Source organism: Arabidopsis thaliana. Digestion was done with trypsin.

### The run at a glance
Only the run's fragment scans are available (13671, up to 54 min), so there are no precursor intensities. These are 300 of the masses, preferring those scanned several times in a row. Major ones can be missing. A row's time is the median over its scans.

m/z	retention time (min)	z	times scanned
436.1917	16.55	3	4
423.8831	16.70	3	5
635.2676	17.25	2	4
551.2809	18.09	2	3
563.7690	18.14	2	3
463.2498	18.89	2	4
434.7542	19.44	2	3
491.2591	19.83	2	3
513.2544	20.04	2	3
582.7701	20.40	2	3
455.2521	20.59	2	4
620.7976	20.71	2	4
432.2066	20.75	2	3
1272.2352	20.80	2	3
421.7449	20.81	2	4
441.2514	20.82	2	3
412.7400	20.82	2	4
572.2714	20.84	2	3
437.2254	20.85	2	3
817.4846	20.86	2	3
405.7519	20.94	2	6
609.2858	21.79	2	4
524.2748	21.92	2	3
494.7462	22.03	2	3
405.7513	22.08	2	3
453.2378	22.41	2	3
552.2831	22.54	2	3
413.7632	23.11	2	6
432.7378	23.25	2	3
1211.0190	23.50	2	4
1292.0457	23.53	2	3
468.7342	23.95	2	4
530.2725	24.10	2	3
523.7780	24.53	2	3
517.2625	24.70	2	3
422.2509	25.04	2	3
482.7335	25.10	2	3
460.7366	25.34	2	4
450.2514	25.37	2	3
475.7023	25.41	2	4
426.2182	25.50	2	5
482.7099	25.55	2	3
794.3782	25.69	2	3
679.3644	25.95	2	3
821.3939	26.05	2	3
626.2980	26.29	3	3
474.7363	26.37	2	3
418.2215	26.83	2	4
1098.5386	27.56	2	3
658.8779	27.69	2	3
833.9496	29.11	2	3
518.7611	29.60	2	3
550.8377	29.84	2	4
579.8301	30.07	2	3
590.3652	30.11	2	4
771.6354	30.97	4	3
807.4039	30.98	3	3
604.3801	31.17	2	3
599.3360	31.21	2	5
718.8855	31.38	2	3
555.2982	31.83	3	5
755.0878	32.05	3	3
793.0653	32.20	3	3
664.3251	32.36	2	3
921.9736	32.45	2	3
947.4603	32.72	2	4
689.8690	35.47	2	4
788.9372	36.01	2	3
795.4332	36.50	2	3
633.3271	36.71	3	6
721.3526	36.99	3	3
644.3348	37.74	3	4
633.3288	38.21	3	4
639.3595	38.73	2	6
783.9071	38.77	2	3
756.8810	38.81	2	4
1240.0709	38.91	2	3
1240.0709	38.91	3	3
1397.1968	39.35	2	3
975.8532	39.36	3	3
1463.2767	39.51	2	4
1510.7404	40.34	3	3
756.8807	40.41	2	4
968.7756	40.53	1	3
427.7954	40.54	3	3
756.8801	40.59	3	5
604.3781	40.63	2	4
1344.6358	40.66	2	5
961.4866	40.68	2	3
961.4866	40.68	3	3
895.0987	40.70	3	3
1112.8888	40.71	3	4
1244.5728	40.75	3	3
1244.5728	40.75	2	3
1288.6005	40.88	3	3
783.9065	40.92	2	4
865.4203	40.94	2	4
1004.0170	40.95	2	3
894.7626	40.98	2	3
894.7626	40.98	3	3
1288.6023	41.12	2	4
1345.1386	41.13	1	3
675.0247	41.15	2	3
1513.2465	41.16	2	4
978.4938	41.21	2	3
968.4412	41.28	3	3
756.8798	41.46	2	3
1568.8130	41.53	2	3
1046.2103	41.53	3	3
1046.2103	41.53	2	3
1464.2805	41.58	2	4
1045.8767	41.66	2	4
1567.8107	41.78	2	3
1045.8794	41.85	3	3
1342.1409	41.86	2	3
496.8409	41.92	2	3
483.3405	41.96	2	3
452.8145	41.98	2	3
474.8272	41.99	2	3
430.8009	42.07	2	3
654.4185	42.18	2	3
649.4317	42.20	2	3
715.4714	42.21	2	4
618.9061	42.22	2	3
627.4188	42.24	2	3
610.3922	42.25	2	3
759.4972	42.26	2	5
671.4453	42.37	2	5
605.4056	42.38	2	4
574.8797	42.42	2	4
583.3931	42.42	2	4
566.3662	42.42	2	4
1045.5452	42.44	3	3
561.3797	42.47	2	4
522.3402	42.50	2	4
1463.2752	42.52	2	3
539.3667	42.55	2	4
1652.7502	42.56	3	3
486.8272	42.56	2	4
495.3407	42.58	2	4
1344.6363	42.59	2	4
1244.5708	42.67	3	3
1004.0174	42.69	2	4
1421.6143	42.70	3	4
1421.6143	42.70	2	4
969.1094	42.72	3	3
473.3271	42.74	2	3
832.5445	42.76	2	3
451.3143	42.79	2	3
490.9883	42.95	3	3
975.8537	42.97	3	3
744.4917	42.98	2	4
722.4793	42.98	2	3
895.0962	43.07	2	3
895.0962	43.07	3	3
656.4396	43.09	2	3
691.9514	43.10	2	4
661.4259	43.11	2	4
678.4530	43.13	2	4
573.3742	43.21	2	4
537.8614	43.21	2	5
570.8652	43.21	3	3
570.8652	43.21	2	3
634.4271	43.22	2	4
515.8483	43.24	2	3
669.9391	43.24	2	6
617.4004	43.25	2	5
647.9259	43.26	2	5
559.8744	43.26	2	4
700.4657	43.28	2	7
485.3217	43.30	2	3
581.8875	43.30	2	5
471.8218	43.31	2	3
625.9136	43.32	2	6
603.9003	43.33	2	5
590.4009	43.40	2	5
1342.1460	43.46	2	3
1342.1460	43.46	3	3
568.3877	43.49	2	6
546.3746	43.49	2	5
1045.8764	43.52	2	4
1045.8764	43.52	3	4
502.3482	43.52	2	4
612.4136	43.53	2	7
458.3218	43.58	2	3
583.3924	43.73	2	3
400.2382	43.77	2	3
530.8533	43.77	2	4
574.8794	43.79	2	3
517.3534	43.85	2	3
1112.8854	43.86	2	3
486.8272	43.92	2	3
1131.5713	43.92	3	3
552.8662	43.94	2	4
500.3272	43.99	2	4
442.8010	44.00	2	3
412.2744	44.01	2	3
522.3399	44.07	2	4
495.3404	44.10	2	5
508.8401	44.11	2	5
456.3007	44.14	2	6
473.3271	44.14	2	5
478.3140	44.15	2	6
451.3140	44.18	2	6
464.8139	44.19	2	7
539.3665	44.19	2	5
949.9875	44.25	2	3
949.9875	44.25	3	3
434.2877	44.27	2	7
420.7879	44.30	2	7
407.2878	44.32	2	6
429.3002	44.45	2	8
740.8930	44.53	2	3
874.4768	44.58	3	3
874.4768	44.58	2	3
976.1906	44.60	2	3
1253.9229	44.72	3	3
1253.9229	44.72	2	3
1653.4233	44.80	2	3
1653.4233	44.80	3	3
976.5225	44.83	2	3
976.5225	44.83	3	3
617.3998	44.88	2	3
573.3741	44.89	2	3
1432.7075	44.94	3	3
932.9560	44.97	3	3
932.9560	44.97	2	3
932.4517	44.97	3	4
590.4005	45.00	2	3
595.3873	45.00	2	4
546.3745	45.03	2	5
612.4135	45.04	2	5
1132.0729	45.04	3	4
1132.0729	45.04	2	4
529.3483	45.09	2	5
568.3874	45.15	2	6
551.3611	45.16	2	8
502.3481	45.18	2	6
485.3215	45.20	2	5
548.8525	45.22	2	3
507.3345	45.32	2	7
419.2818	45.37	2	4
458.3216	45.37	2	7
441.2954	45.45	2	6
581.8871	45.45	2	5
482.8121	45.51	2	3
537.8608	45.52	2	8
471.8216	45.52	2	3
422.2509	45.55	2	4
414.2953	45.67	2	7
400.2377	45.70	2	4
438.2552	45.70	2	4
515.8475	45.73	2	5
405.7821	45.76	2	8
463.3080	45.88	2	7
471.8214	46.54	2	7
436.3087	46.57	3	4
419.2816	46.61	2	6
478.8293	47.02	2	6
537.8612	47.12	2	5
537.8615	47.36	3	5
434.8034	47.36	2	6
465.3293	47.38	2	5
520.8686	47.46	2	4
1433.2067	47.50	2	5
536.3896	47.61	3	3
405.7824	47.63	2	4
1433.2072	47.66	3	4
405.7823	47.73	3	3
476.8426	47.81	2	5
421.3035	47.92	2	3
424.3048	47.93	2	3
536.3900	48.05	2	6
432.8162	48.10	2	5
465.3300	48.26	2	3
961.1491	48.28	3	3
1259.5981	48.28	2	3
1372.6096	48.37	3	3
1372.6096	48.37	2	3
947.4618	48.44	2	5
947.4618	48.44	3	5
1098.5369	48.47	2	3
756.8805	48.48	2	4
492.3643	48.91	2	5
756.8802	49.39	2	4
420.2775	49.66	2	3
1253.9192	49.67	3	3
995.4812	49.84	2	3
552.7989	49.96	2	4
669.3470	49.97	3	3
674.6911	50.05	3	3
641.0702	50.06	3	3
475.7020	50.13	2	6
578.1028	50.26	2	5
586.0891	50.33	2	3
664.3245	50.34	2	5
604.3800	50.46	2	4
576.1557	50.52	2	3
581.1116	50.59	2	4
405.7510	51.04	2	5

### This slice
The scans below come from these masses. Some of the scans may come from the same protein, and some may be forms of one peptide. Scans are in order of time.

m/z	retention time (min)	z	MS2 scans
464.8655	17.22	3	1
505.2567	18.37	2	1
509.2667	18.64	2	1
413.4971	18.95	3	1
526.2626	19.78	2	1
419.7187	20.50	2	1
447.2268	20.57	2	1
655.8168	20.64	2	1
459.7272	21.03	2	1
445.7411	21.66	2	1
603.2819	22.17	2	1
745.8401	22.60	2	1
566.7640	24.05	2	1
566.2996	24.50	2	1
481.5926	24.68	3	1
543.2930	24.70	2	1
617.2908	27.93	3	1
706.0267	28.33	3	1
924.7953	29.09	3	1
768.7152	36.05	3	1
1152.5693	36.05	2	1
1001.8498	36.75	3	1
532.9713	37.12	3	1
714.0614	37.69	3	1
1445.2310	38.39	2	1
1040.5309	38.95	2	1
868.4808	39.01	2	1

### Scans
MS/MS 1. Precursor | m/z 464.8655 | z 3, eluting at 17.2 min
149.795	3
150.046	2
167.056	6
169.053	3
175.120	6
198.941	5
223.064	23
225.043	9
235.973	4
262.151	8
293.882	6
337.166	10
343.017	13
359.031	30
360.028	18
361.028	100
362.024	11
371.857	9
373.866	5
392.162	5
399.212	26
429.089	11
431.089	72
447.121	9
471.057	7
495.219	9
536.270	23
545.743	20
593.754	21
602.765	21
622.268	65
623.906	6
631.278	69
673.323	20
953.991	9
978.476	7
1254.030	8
Peptide matches:
#1 MGNTSNDHHHSR (prob. 0.99)
Peak labels:
y1: 175.120
y2: 262.151
y5^2: 337.166
y3: 399.212
y8^2: 495.219
y4: 536.270
y9^2: 545.743
y10-H2O^2: 593.754
y10^2: 602.765
y11-H2O^2: 622.268
y11^2: 631.278
y5: 673.323

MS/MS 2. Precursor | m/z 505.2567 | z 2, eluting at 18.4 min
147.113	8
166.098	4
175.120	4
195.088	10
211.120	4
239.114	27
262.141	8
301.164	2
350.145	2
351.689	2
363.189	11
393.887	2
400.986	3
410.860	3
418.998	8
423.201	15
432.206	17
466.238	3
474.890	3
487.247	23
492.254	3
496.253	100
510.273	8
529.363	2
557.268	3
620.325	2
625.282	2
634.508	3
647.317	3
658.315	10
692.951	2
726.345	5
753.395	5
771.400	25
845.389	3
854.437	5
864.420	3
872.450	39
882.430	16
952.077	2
Peptide matches:
#1 HTLTGHTDK (prob. 0.99)
Peak labels:
y1: 147.113
int(GH): 195.088
a2: 211.120
b2: 239.114
y2: 262.141
y3: 363.189
b8-H2O^2: 423.201
b8^2: 432.206
b5-H2O: 492.254
precursor-H2O^2: 496.253
b5: 510.273
y5: 557.268
y6: 658.315
y7-H2O: 753.395
y7: 771.400
b8-H2O: 845.389
y8-H2O: 854.437
y8: 872.450

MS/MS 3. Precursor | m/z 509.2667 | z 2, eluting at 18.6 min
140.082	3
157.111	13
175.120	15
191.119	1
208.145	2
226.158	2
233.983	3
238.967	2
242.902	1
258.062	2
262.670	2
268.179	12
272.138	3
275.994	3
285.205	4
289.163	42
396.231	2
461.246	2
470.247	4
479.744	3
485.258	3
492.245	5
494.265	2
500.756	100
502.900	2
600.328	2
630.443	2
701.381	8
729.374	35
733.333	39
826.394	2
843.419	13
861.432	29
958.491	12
Peptide matches:
#1 RKPSMENR (prob. 0.99)
Peak labels:
y1: 175.120
int(KP): 226.158
b2-NH3: 268.179
y2-NH3: 272.138
b2: 285.205
y2: 289.163
precursor-NH3^2: 500.756
b5: 600.328
a6: 701.381
b6: 729.374
y6: 733.333
b7-NH3: 826.394
b7: 843.419
y7: 861.432

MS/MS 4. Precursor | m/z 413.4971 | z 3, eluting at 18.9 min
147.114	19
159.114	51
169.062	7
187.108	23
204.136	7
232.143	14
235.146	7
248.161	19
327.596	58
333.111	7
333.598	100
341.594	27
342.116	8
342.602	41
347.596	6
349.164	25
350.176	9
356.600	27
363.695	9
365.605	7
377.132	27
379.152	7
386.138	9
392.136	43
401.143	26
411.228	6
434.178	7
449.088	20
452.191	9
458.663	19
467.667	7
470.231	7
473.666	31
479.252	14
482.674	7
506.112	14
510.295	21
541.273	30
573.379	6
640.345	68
Peptide matches: not identified

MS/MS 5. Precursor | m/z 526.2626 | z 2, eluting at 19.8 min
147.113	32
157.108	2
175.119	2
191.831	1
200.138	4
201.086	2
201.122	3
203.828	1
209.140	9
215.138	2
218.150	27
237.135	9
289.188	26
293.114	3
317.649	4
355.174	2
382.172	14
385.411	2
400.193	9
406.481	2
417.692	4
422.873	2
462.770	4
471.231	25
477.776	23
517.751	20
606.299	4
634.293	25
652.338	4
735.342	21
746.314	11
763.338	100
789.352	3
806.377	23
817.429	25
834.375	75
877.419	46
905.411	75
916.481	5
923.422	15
Peptide matches:
#1 RNEAYEAAK (prob. 0.99)
Peak labels:
y1: 147.113
y2-H2O: 200.138
int(EA): 201.086
y2-NH3: 201.122
y2: 218.150
y3: 289.188
int(YE): 293.114
b5^2: 317.649
b6^2: 382.172
b3: 400.193
b7^2: 417.692
b4: 471.231
precursor-NH3^2: 517.751
a5: 606.299
b5: 634.293
y6: 652.338
a6: 735.342
b6-NH3: 746.314
b6: 763.338
a7: 806.377
b7: 834.375
a8: 877.419
b8: 905.411

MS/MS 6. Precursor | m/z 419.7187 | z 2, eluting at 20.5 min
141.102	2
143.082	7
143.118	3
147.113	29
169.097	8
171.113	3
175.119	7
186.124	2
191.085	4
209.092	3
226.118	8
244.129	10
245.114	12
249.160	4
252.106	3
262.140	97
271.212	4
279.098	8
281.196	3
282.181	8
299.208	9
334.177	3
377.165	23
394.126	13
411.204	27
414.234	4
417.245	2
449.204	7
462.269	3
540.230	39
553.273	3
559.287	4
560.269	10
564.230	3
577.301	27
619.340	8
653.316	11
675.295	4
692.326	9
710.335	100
Peptide matches:
#1 KGIYDDK (prob. 0.99)
Peak labels:
int(GI-CO): 143.118
y1: 147.113
b2-NH3: 169.097
int(GI): 171.113
b2: 186.124
y2-H2O: 244.129
y2-NH3: 245.114
y2: 262.140
a3: 271.212
int(YD): 279.098
b3-H2O: 281.196
b3-NH3: 282.181
b3: 299.208
int(GIY): 334.177
y3: 377.165
int(YDD): 394.126
precursor-NH3^2: 411.204
int(GIYD): 449.204
b4: 462.269
y4: 540.230
b5-H2O: 559.287
b5-NH3: 560.269
b5: 577.301
y5: 653.316
b6-NH3: 675.295
b6: 692.326
y6: 710.335

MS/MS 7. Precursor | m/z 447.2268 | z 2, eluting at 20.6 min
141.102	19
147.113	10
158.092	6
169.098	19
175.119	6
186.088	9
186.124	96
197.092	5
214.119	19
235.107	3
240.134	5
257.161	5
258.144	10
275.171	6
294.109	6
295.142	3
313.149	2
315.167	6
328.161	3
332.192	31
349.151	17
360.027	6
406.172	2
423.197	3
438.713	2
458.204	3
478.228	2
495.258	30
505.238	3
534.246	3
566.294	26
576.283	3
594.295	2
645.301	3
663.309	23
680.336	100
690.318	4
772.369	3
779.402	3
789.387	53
Peptide matches:
#1 NVNAYGQK (prob. 0.99)
Peak labels:
y1: 147.113
int(NA-CO): 158.092
int(NA): 186.088
a2: 186.124
b2-NH3: 197.092
b2: 214.119
int(AY): 235.107
y2-H2O: 257.161
y2-NH3: 258.144
y2: 275.171
y3-NH3: 315.167
b3: 328.161
y3: 332.192
int(NAY): 349.151
int(NAYG): 406.172
precursor-NH3^2: 438.713
y4-NH3: 478.228
y4: 495.258
y5: 566.294
y6-NH3: 663.309
y6: 680.336
y7: 779.402

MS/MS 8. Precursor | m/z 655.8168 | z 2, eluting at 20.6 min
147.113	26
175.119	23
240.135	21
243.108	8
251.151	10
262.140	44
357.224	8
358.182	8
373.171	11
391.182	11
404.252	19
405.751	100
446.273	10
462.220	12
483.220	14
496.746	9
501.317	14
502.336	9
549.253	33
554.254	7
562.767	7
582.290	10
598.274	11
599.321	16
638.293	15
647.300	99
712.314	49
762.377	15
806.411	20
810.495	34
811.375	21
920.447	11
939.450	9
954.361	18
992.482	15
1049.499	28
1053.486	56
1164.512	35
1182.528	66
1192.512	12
Peptide matches:
#1 KENQVYSAEDK (prob. 0.99)
Peak labels:
y1: 147.113
b2-H2O: 240.135
int(NQ): 243.108
y2: 262.140
y3-H2O: 373.171
y3: 391.182
y4: 462.220
b4-NH3: 483.220
y5: 549.253
b5-NH3: 582.290
b5: 599.321
precursor-NH3^2: 647.300
y6: 712.314
b6: 762.377
b8: 920.447
y8: 939.450
b9: 1049.499
y9: 1053.486
b10: 1164.512
y10: 1182.528

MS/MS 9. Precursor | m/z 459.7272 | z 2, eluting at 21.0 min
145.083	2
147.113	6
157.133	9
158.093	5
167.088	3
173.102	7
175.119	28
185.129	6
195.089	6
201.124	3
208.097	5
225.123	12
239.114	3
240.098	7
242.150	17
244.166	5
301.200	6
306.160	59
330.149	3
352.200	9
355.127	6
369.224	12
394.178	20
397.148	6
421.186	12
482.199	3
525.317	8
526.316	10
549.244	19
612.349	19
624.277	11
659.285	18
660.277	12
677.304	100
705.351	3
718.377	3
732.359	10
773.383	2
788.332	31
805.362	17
Peptide matches:
#1 LQQQDMR (prob. 0.99)
Peak labels:
y1-NH3: 158.093
y1: 175.119
b2-NH3: 225.123
b2: 242.150
y2: 306.160
y5-H2O^2: 330.149
b3-H2O: 352.200
y6-H2O^2: 394.178
y3: 421.186
y4: 549.244
y5-NH3: 660.277
y5: 677.304
y6-NH3: 788.332
y6: 805.362
Likely co-fragmented peptide: HGSDLNHSGVPPR (3+), giving b2 195.089, y3 369.224, b4 397.148, y5 525.317, y6 612.349, b6 624.277

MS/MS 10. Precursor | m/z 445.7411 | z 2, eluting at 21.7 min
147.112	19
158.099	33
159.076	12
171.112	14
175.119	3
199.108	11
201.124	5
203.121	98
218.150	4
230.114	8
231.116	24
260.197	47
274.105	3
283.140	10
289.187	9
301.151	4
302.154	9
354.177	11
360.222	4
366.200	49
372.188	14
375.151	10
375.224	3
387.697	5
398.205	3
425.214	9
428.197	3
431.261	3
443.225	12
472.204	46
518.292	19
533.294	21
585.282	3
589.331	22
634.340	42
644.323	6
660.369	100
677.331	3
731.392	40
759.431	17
Peptide matches:
#1 MVAASAAAAK (prob. 0.99)
Peak labels:
y1: 147.112
int(AS): 159.076
int(VA): 171.112
y2-NH3: 201.124
a2: 203.121
y2: 218.150
int(AAS): 230.114
b2: 231.116
y3: 289.187
int(AASA): 301.151
b3: 302.154
y4: 360.222
y5: 431.261
y6: 518.292
y7: 589.331
y8: 660.369
y9: 759.431

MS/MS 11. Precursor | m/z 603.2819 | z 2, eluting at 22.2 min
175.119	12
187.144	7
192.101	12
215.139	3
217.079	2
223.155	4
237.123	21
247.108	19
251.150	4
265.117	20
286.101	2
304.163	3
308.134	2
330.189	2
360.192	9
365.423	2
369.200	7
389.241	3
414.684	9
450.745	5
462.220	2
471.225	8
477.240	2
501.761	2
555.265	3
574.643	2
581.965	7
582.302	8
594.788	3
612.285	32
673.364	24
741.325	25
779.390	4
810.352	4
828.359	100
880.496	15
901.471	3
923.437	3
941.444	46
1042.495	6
Peptide matches:
#1 YTISEGGEGHR (prob. 0.99)
Peak labels:
y1: 175.119
int(TI-CO): 187.144
int(TI): 215.139
a2: 237.123
b2-H2O: 247.108
b2: 265.117
b3-H2O: 360.192
y3: 369.200
y8^2: 414.684
y9-H2O^2: 462.220
y9^2: 471.225
y5: 555.265
y6: 612.285
y7: 741.325
y8-H2O: 810.352
y8: 828.359
y9-H2O: 923.437
y9: 941.444
y10: 1042.495

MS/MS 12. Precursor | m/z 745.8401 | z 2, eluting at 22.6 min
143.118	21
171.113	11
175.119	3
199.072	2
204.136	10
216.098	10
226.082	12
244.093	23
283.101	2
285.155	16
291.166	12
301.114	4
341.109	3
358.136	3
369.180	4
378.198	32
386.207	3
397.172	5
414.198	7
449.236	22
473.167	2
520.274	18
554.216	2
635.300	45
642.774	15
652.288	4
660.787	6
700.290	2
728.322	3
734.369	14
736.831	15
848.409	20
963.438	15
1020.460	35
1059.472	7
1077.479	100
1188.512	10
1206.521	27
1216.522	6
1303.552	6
Peptide matches:
#1 GLNEGGDNVDAASSGK (prob. 0.99)
Peak labels:
a2: 143.118
b2: 171.113
y2: 204.136
int(NE-CO): 216.098
int(NE-H2O): 226.082
int(NE): 244.093
int(NEG-H2O): 283.101
b3: 285.155
y3: 291.166
int(NEG): 301.114
int(NEGG): 358.136
y4: 378.198
a4: 386.207
b4-NH3: 397.172
b4: 414.198
y5: 449.236
y6: 520.274
y7: 635.300
y14^2: 660.787
y8: 734.369
precursor-H2O^2: 736.831
y9: 848.409
y10: 963.438
y11: 1020.460
y12-H2O: 1059.472
y12: 1077.479
y13-H2O: 1188.512
y13: 1206.521

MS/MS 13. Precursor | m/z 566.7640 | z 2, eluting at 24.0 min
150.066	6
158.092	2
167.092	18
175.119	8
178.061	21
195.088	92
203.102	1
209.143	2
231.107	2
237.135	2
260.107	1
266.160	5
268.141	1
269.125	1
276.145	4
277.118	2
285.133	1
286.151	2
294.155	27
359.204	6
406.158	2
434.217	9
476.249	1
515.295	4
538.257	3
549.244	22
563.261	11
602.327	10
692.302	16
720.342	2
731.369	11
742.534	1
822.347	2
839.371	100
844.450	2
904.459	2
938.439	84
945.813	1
Peptide matches:
#1 GHVFEEMQR (prob. 0.99)
Peak labels:
y1-NH3: 158.092
a2: 167.092
y1: 175.119
b2: 195.088
int(HV): 237.135
int(MQ): 260.107
a3: 266.160
b3-H2O: 276.145
int(FE): 277.118
y2-NH3: 286.151
b3: 294.155
int(FEE): 406.158
y3: 434.217
y8^2: 538.257
y4: 563.261
y5: 692.302
y6-NH3: 822.347
y6: 839.371
y7: 938.439

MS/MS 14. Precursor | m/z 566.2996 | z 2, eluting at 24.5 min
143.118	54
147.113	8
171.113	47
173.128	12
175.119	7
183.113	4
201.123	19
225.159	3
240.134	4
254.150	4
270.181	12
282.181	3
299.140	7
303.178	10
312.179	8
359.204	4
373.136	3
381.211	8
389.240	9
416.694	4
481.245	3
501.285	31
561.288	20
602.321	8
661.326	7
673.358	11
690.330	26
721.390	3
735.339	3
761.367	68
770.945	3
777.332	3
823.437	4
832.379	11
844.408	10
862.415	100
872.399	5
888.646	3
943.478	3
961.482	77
Peptide matches:
#1 AVVTAEGDIEK (prob. 0.99)
Peak labels:
a2: 143.118
y1: 147.113
b2: 171.113
int(VT-CO): 173.128
int(VT-H2O): 183.113
int(VT): 201.123
b3: 270.181
int(AEGD): 373.136
y3: 389.240
y9^2: 481.245
y5: 561.288
y6: 690.330
y7: 761.367
y8-H2O: 844.408
y8: 862.415
y9-H2O: 943.478
y9: 961.482

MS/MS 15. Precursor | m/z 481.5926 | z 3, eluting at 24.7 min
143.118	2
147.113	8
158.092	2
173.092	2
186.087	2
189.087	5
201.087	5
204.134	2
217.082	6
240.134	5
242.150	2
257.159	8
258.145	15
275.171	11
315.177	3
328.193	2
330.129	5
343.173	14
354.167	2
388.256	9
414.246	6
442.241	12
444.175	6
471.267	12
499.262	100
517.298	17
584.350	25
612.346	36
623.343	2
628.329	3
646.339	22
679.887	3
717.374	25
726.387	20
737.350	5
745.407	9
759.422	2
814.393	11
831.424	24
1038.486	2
Peptide matches:
#1 RGEVGLNAEEIQK (prob. 0.99)
Peak labels:
y1: 147.113
int(NA-CO): 158.092
int(AE-CO): 173.092
int(NA): 186.087
int(AE): 201.087
int(IQ): 242.150
y2-H2O: 257.159
y2-NH3: 258.145
y2: 275.171
a3: 315.177
int(AEE): 330.129
b3: 343.173
y3: 388.256
a4: 414.246
b4: 442.241
int(NAEE): 444.175
a5: 471.267
b5: 499.262
y4: 517.298
a6: 584.350
b6: 612.346
y5-H2O: 628.329
y5: 646.339
y6: 717.374
b7: 726.387
y7-NH3: 814.393
y7: 831.424
b10-NH3: 1038.486

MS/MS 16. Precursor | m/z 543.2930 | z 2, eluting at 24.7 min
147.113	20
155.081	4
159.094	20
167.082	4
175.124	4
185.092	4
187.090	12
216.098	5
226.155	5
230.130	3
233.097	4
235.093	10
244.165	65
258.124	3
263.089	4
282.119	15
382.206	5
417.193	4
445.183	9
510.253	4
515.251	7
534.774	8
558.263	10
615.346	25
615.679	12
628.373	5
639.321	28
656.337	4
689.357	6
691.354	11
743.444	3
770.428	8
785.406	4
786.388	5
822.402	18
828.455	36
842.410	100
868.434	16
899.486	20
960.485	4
Peptide matches:
#1 WAAEIRDPK (prob. 0.95)
Peak labels:
y1: 147.113
Imm-W: 159.094
y2-H2O: 226.155
a2: 230.130
y2: 244.165
b2: 258.124
precursor-NH3^2: 534.774
y5: 628.373
y7: 828.455
b7: 842.410
y8: 899.486
Likely co-fragmented peptide: SGHYIVEVKPQGVSK (3+), giving b3 282.119, b4 445.183, b5 558.263, y6 615.346

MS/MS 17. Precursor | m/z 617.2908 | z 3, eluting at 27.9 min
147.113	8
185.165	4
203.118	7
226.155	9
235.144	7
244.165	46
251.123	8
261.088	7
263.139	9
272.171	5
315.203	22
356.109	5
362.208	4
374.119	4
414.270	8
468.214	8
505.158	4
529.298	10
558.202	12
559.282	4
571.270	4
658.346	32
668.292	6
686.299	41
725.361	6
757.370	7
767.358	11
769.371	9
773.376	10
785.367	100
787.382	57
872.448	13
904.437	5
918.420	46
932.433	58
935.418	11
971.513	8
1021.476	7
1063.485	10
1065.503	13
Peptide matches:
#1 KPESEDVFMEEDVAPK (prob. 0.99)
Peak labels:
y1: 147.113
b2: 226.155
y2: 244.165
int(ME): 261.088
y3: 315.203
int(EED-H2O): 356.109
int(EED): 374.119
y4: 414.270
int(MEED): 505.158
y5: 529.298
int(PESED): 558.202
b5: 571.270
y6: 658.346
b6-H2O: 668.292
b6: 686.299
a7: 757.370
b7-H2O: 767.358
y7-H2O: 769.371
b7: 785.367
y7: 787.382
a8: 904.437
y8: 918.420
b8: 932.433
b9: 1063.485
y9: 1065.503

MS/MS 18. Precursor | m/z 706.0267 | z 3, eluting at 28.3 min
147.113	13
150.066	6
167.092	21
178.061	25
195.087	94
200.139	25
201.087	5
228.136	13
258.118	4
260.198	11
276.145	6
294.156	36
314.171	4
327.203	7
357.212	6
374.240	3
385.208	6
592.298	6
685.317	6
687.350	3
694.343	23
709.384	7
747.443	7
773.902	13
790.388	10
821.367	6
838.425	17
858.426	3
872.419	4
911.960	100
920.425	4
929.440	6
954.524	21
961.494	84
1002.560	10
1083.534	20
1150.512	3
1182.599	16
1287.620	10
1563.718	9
Peptide matches:
#1 GHVFEEMQRPGTPLYNIK (prob. 0.99)
Peak labels:
y1: 147.113
a2: 167.092
b2: 195.087
int(NI-CO): 200.139
int(NI): 228.136
y2: 260.198
b3-H2O: 276.145
b3: 294.156
y3-NH3: 357.212
y3: 374.240
b12^2: 685.317
y12^2: 709.384
y6: 747.443
y13^2: 773.902
b14^2: 790.388
y14^2: 838.425
y15^2: 911.960
b16-NH3^2: 920.425
y16^2: 961.494
y9: 1002.560

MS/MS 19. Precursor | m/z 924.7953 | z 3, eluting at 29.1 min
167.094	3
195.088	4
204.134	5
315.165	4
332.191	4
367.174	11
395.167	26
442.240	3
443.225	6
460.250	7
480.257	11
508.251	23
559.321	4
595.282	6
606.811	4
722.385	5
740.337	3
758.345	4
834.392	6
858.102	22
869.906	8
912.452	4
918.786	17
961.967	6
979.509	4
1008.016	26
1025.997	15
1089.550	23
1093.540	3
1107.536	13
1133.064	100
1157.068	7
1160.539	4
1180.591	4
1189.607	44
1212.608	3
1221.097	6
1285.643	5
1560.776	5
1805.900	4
Peptide matches:
#1 AEGHISYGGALRPGEGDAIAQYVQQGK (prob. 0.99)
Peak labels:
int(GH-CO): 167.094
int(GH): 195.088
y2: 204.134
y3-NH3: 315.165
y3: 332.191
a4: 367.174
b4: 395.167
y4-H2O: 442.240
y4-NH3: 443.225
y4: 460.250
a5: 480.257
b5: 508.251
y5: 559.321
b6: 595.282
b12^2: 606.811
y6: 722.385
b7-H2O: 740.337
b7: 758.345
b17^2: 834.392
y25^3: 858.102
b18^2: 869.906
precursor-H2O^3: 918.786
b20^2: 961.967
y19^2: 979.509
y20^2: 1008.016
b21^2: 1025.997
y21^2: 1089.550
b22^2: 1107.536
y22^2: 1133.064
b23^2: 1157.068
y23-H2O^2: 1180.591
y23^2: 1189.607
b12: 1212.608
b24^2: 1221.097
y15: 1560.776

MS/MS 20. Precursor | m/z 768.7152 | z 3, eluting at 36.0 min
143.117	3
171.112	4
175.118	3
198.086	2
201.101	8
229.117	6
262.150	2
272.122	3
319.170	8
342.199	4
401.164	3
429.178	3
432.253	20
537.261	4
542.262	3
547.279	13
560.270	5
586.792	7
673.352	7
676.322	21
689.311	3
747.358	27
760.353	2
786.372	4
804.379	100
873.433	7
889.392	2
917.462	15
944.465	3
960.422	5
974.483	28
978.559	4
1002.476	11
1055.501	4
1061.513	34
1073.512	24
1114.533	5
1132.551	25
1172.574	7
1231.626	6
Peptide matches:
#1 LDLSMLEAEAVASGLGAEDLGSR (prob. 0.99)
Peak labels:
int(AV-CO): 143.117
int(AV): 171.112
y1: 175.118
b2: 229.117
y2: 262.150
int(AEA): 272.122
y3: 319.170
b3: 342.199
int(EAEA): 401.164
y4: 432.253
b5-H2O: 542.262
y5: 547.279
b5: 560.270
b6: 673.352
y6: 676.322
y7: 747.358
y8-H2O: 786.372
y8: 804.379
b8: 873.433
y9: 917.462
y10: 974.483
b9: 1002.476
b10-H2O: 1055.501
y11: 1061.513
b10: 1073.512
y12-H2O: 1114.533
y12: 1132.551
b11: 1172.574
y13: 1231.626

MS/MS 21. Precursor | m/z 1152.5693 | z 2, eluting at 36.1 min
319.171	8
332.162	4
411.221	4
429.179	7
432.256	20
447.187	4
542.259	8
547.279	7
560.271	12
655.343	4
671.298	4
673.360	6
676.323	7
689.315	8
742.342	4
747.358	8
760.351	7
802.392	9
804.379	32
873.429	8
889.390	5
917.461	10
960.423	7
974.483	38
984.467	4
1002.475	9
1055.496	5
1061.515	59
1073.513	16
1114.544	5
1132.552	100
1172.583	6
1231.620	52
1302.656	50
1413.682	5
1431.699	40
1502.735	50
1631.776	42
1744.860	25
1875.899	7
The same neutral mass as scan 20, in a different charge state and at about the same time. Recurring here: that scan's y6, y7, y8, y9, y10, y11, y12 and y13.
Peptide matches:
#1 LDLSMLEAEAVASGLGAEDLGSR (prob. 0.99)
Peak labels:
y3: 319.171
int(LSM): 332.162
b4-H2O: 411.221
y4: 432.256
int(DLSM): 447.187
b5-H2O: 542.259
y5: 547.279
b5: 560.271
b6-H2O: 655.343
b6: 673.360
y6: 676.323
y7: 747.358
b7: 802.392
y8: 804.379
b8: 873.429
y9: 917.461
y10: 974.483
b9-H2O: 984.467
b9: 1002.475
b10-H2O: 1055.496
y11: 1061.515
b10: 1073.513
y12-H2O: 1114.544
y12: 1132.552
b11: 1172.583
y13: 1231.620
y14: 1302.656
y15-H2O: 1413.682
y15: 1431.699
y16: 1502.735
y17: 1631.776
y18: 1744.860
y19: 1875.899

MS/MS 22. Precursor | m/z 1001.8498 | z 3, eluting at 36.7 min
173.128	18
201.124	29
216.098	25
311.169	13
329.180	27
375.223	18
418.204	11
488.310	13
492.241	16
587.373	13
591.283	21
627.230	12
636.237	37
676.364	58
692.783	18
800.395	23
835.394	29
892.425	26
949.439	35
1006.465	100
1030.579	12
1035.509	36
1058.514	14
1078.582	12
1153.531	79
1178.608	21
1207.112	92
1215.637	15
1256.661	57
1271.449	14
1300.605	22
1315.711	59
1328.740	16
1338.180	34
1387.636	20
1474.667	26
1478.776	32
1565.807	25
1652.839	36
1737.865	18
Peptide matches:
#1 NTLYVGGLADEVNESILHAAFIPFGDIK (prob. 0.90)
Peak labels:
b2: 216.098
b3-H2O: 311.169
b3: 329.180
y3: 375.223
b4: 492.241
y6: 676.364
y10: 1078.582
y22^2: 1178.608
y23^2: 1207.112
y11: 1215.637
y24^2: 1256.661
y12: 1328.740
y25^2: 1338.180
Likely co-fragmented peptide: EGMGGGGGGHDPFDIFSSFFGGGPFGGNTSR (3+), giving y6 591.283, y9 892.425, y10 949.439, y11 1006.465, y12 1153.531, y13 1300.605, y14 1387.636, y15 1474.667

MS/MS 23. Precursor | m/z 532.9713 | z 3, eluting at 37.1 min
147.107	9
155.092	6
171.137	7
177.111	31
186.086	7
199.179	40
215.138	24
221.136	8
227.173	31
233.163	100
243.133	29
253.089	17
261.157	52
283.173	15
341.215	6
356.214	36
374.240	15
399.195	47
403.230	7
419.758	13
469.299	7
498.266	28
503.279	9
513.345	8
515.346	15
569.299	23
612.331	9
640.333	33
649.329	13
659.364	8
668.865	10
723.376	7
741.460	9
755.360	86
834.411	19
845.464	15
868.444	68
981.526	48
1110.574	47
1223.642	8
Peptide matches:
#1 LFLLELLDAAVHDK (prob. 0.99)
Peak labels:
int(LL-CO): 199.179
int(LE-CO): 215.138
int(LL): 227.173
a2: 233.163
int(LE): 243.133
int(HD): 253.089
b2: 261.157
int(LLE): 356.214
b3: 374.240
y3: 399.195
int(LLEL): 469.299
y4: 498.266
int(FLLE): 503.279
y5: 569.299
y11^2: 612.331
y6: 640.333
y12^2: 668.865
y7: 755.360
y8: 868.444
y9: 981.526
y10: 1110.574
y11: 1223.642

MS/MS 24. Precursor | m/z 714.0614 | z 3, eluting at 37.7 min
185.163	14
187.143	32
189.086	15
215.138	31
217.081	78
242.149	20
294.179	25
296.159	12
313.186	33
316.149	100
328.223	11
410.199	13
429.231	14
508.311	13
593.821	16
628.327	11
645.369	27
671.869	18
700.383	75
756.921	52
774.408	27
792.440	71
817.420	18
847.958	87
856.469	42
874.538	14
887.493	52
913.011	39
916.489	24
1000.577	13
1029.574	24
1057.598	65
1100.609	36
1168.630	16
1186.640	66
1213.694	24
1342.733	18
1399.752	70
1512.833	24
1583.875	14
Peptide matches:
#1 TDVIQALGGVEGILEHTLFK (prob. 0.99)
Peak labels:
int(TL-CO): 187.143
a2: 189.086
int(TL): 215.138
b2: 217.081
int(IQ): 242.149
y2: 294.179
int(IQA): 313.186
b3: 316.149
b4: 429.231
y4: 508.311
y10^2: 593.821
b6: 628.327
y5: 645.369
y12^2: 671.869
y13^2: 700.383
y14^2: 756.921
y6: 774.408
y15^2: 792.440
y16-NH3^2: 847.958
y16^2: 856.469
y7: 887.493
y17^2: 913.011
y8: 1000.577
y9: 1057.598
y10-H2O: 1168.630
y10: 1186.640
y12: 1342.733
y13: 1399.752
y14: 1512.833
y15: 1583.875

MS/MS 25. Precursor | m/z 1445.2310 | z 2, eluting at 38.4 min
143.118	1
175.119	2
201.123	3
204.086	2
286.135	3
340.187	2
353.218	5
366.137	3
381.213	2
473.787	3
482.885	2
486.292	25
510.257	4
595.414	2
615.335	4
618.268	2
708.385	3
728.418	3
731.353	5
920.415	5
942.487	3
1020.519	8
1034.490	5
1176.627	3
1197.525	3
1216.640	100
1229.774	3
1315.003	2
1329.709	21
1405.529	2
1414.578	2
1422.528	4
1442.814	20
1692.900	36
Peptide matches:
#1 EVGIEFMDLYSYLIPVYEIEPLEK (prob. 0.90)
Peak labels:
a2: 201.123
b3: 286.135
int(IEP): 340.187
b4-H2O: 381.213
y4: 486.292
b5-H2O: 510.257
y5: 615.335
y6: 728.418
y8: 1020.519
b9: 1034.490
y10: 1216.640
y11: 1329.709
y12: 1442.814
y14: 1692.900

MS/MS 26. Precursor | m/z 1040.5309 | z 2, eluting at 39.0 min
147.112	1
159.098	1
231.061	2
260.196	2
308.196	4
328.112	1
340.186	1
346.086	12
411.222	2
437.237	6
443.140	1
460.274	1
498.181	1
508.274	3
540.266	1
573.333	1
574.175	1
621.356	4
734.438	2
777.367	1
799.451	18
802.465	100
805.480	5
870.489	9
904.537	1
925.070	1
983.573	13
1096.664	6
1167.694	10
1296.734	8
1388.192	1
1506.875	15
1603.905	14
Peptide matches:
#1 DDDMPPIEAILAPLEAELK (prob. 0.99)
Peak labels:
y1: 147.112
b2: 231.061
y2: 260.196
int(PPI): 308.196
int(PIE): 340.186
b3: 346.086
int(PIEA): 411.222
int(PPIE): 437.237
y4: 460.274
int(PPIEA): 508.274
int(PLEAE): 540.266
b5: 574.175
int(PPIEAI): 621.356
y7: 799.451
y15^2: 802.465
y8: 870.489
y9: 983.573
y10: 1096.664
y11: 1167.694
y12: 1296.734
y14: 1506.875

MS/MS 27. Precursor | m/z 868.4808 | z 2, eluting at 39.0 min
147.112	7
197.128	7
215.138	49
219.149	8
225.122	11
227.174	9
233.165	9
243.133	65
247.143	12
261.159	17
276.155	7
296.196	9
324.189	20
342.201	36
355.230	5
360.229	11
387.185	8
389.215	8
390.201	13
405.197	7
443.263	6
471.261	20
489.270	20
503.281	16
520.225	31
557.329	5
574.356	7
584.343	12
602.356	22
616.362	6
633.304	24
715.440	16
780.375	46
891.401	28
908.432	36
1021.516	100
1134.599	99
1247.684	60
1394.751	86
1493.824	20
Peptide matches:
#1 ELVFLILQFLDEEK (prob. 0.99)
Peak labels:
y1: 147.112
a2: 215.138
int(VF-CO): 219.149
b2-H2O: 225.122
int(LI): 227.174
int(FL-CO): 233.165
b2: 243.133
int(VF): 247.143
int(FL): 261.159
y2: 276.155
b3-H2O: 324.189
b3: 342.201
int(ILQ): 355.230
int(LVF): 360.229
y3-H2O: 387.185
int(LQF): 389.215
y3: 405.197
b4-H2O: 471.261
b4: 489.270
y4: 520.225
a5: 574.356
b5-H2O: 584.343
b5: 602.356
y5: 633.304
b6: 715.440
y6: 780.375
y7-NH3: 891.401
y7: 908.432
y8: 1021.516
y9: 1134.599
y10: 1247.684
y11: 1394.751
y12: 1493.824

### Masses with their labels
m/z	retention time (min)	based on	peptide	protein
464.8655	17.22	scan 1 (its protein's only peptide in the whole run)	MGNTSNDHHHSR	ASIL2 (rests on one peptide)
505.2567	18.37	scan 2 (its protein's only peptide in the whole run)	HTLTGHTDK	ATG16 (rests on one peptide)
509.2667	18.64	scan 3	RKPSMENR	SE
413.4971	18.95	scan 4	no label	-
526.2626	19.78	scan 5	RNEAYEAAK	DOT2
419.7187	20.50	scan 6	KGIYDDK	DOT2
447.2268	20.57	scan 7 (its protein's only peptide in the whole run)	NVNAYGQK	Similarity to unknown protein (Q9FGX7) (rests on one peptide)
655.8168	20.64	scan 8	KENQVYSAEDK	MAS2
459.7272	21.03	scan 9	LQQQDMR	hypothetical protein (A0A178U7T2)
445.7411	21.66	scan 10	MVAASAAAAK	DUF7725 domain-containing protein (A0A654GAV0)
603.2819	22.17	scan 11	YTISEGGEGHR	RACK1A
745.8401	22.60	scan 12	GLNEGGDNVDAASSGK	DOT2
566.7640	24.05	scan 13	GHVFEEMQR	LOS1
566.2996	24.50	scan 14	AVVTAEGDIEK	hypothetical protein (A0A178U7T2)
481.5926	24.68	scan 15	RGEVGLNAEEIQK	MAS2
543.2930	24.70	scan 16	WAAEIRDPK	ERF114 (or a close relative)
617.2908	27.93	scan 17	KPESEDVFMEEDVAPK	DOT2
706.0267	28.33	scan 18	GHVFEEMQRPGTPLYNIK	LOS1
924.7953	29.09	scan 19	AEGHISYGGALRPGEGDAIAQYVQQGK	MAS2
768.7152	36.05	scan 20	LDLSMLEAEAVASGLGAEDLGSR	DOT2
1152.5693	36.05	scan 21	LDLSMLEAEAVASGLGAEDLGSR	DOT2
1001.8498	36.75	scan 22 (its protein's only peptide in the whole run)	NTLYVGGLADEVNESILHAAFIPFGDIK	hypothetical protein (A0A178WKP3) (rests on one peptide)
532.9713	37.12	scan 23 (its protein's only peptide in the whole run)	LFLLELLDAAVHDK	TRM3 (rests on one peptide)
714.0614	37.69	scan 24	TDVIQALGGVEGILEHTLFK	PRP8A (or a close relative)
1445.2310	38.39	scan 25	EVGIEFMDLYSYLIPVYEIEPLEK	PRP8A
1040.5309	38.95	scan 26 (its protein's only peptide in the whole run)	DDDMPPIEAILAPLEAELK	MAP70.1 (or a close relative) (rests on one peptide)
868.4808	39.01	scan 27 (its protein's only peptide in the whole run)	ELVFLILQFLDEEK	TPL (or a close relative) (rests on one peptide)

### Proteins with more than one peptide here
- Scans 5, 6, 12, 17, 20 and 21: 5 peptides of SART-1 family protein DOT2 (DOT2, Q9LFE0). These scans cover residues 156-171, 298-306, 309-315, 407-429 and 564-579 of its 820 residues.
- Scans 8, 15 and 19: 3 peptides of AT4g02720/T10P11_1 (MAS2, Q8S9I4). These scans cover residues 295-321, 326-338 and 361-371 of its 422 residues.
- Scans 9 and 14: 2 peptides of hypothetical protein (At5g12120, A0A178U7T2). These scans cover residues 237-247 and 385-391 of its 619 residues.
- Scans 13 and 18: 2 peptides of Elongation factor 2 (LOS1, Q9ASR1). These scans cover residues 753-770 of its 843 residues.
- Scans 24 and 25: 2 peptides of Pre-mRNA-processing-splicing factor 8A (PRP8A, Q9SSD2). These scans cover residues 916-939 and 1496-1515 of its 2359 residues. 1 of the peptides could also come from a close relative.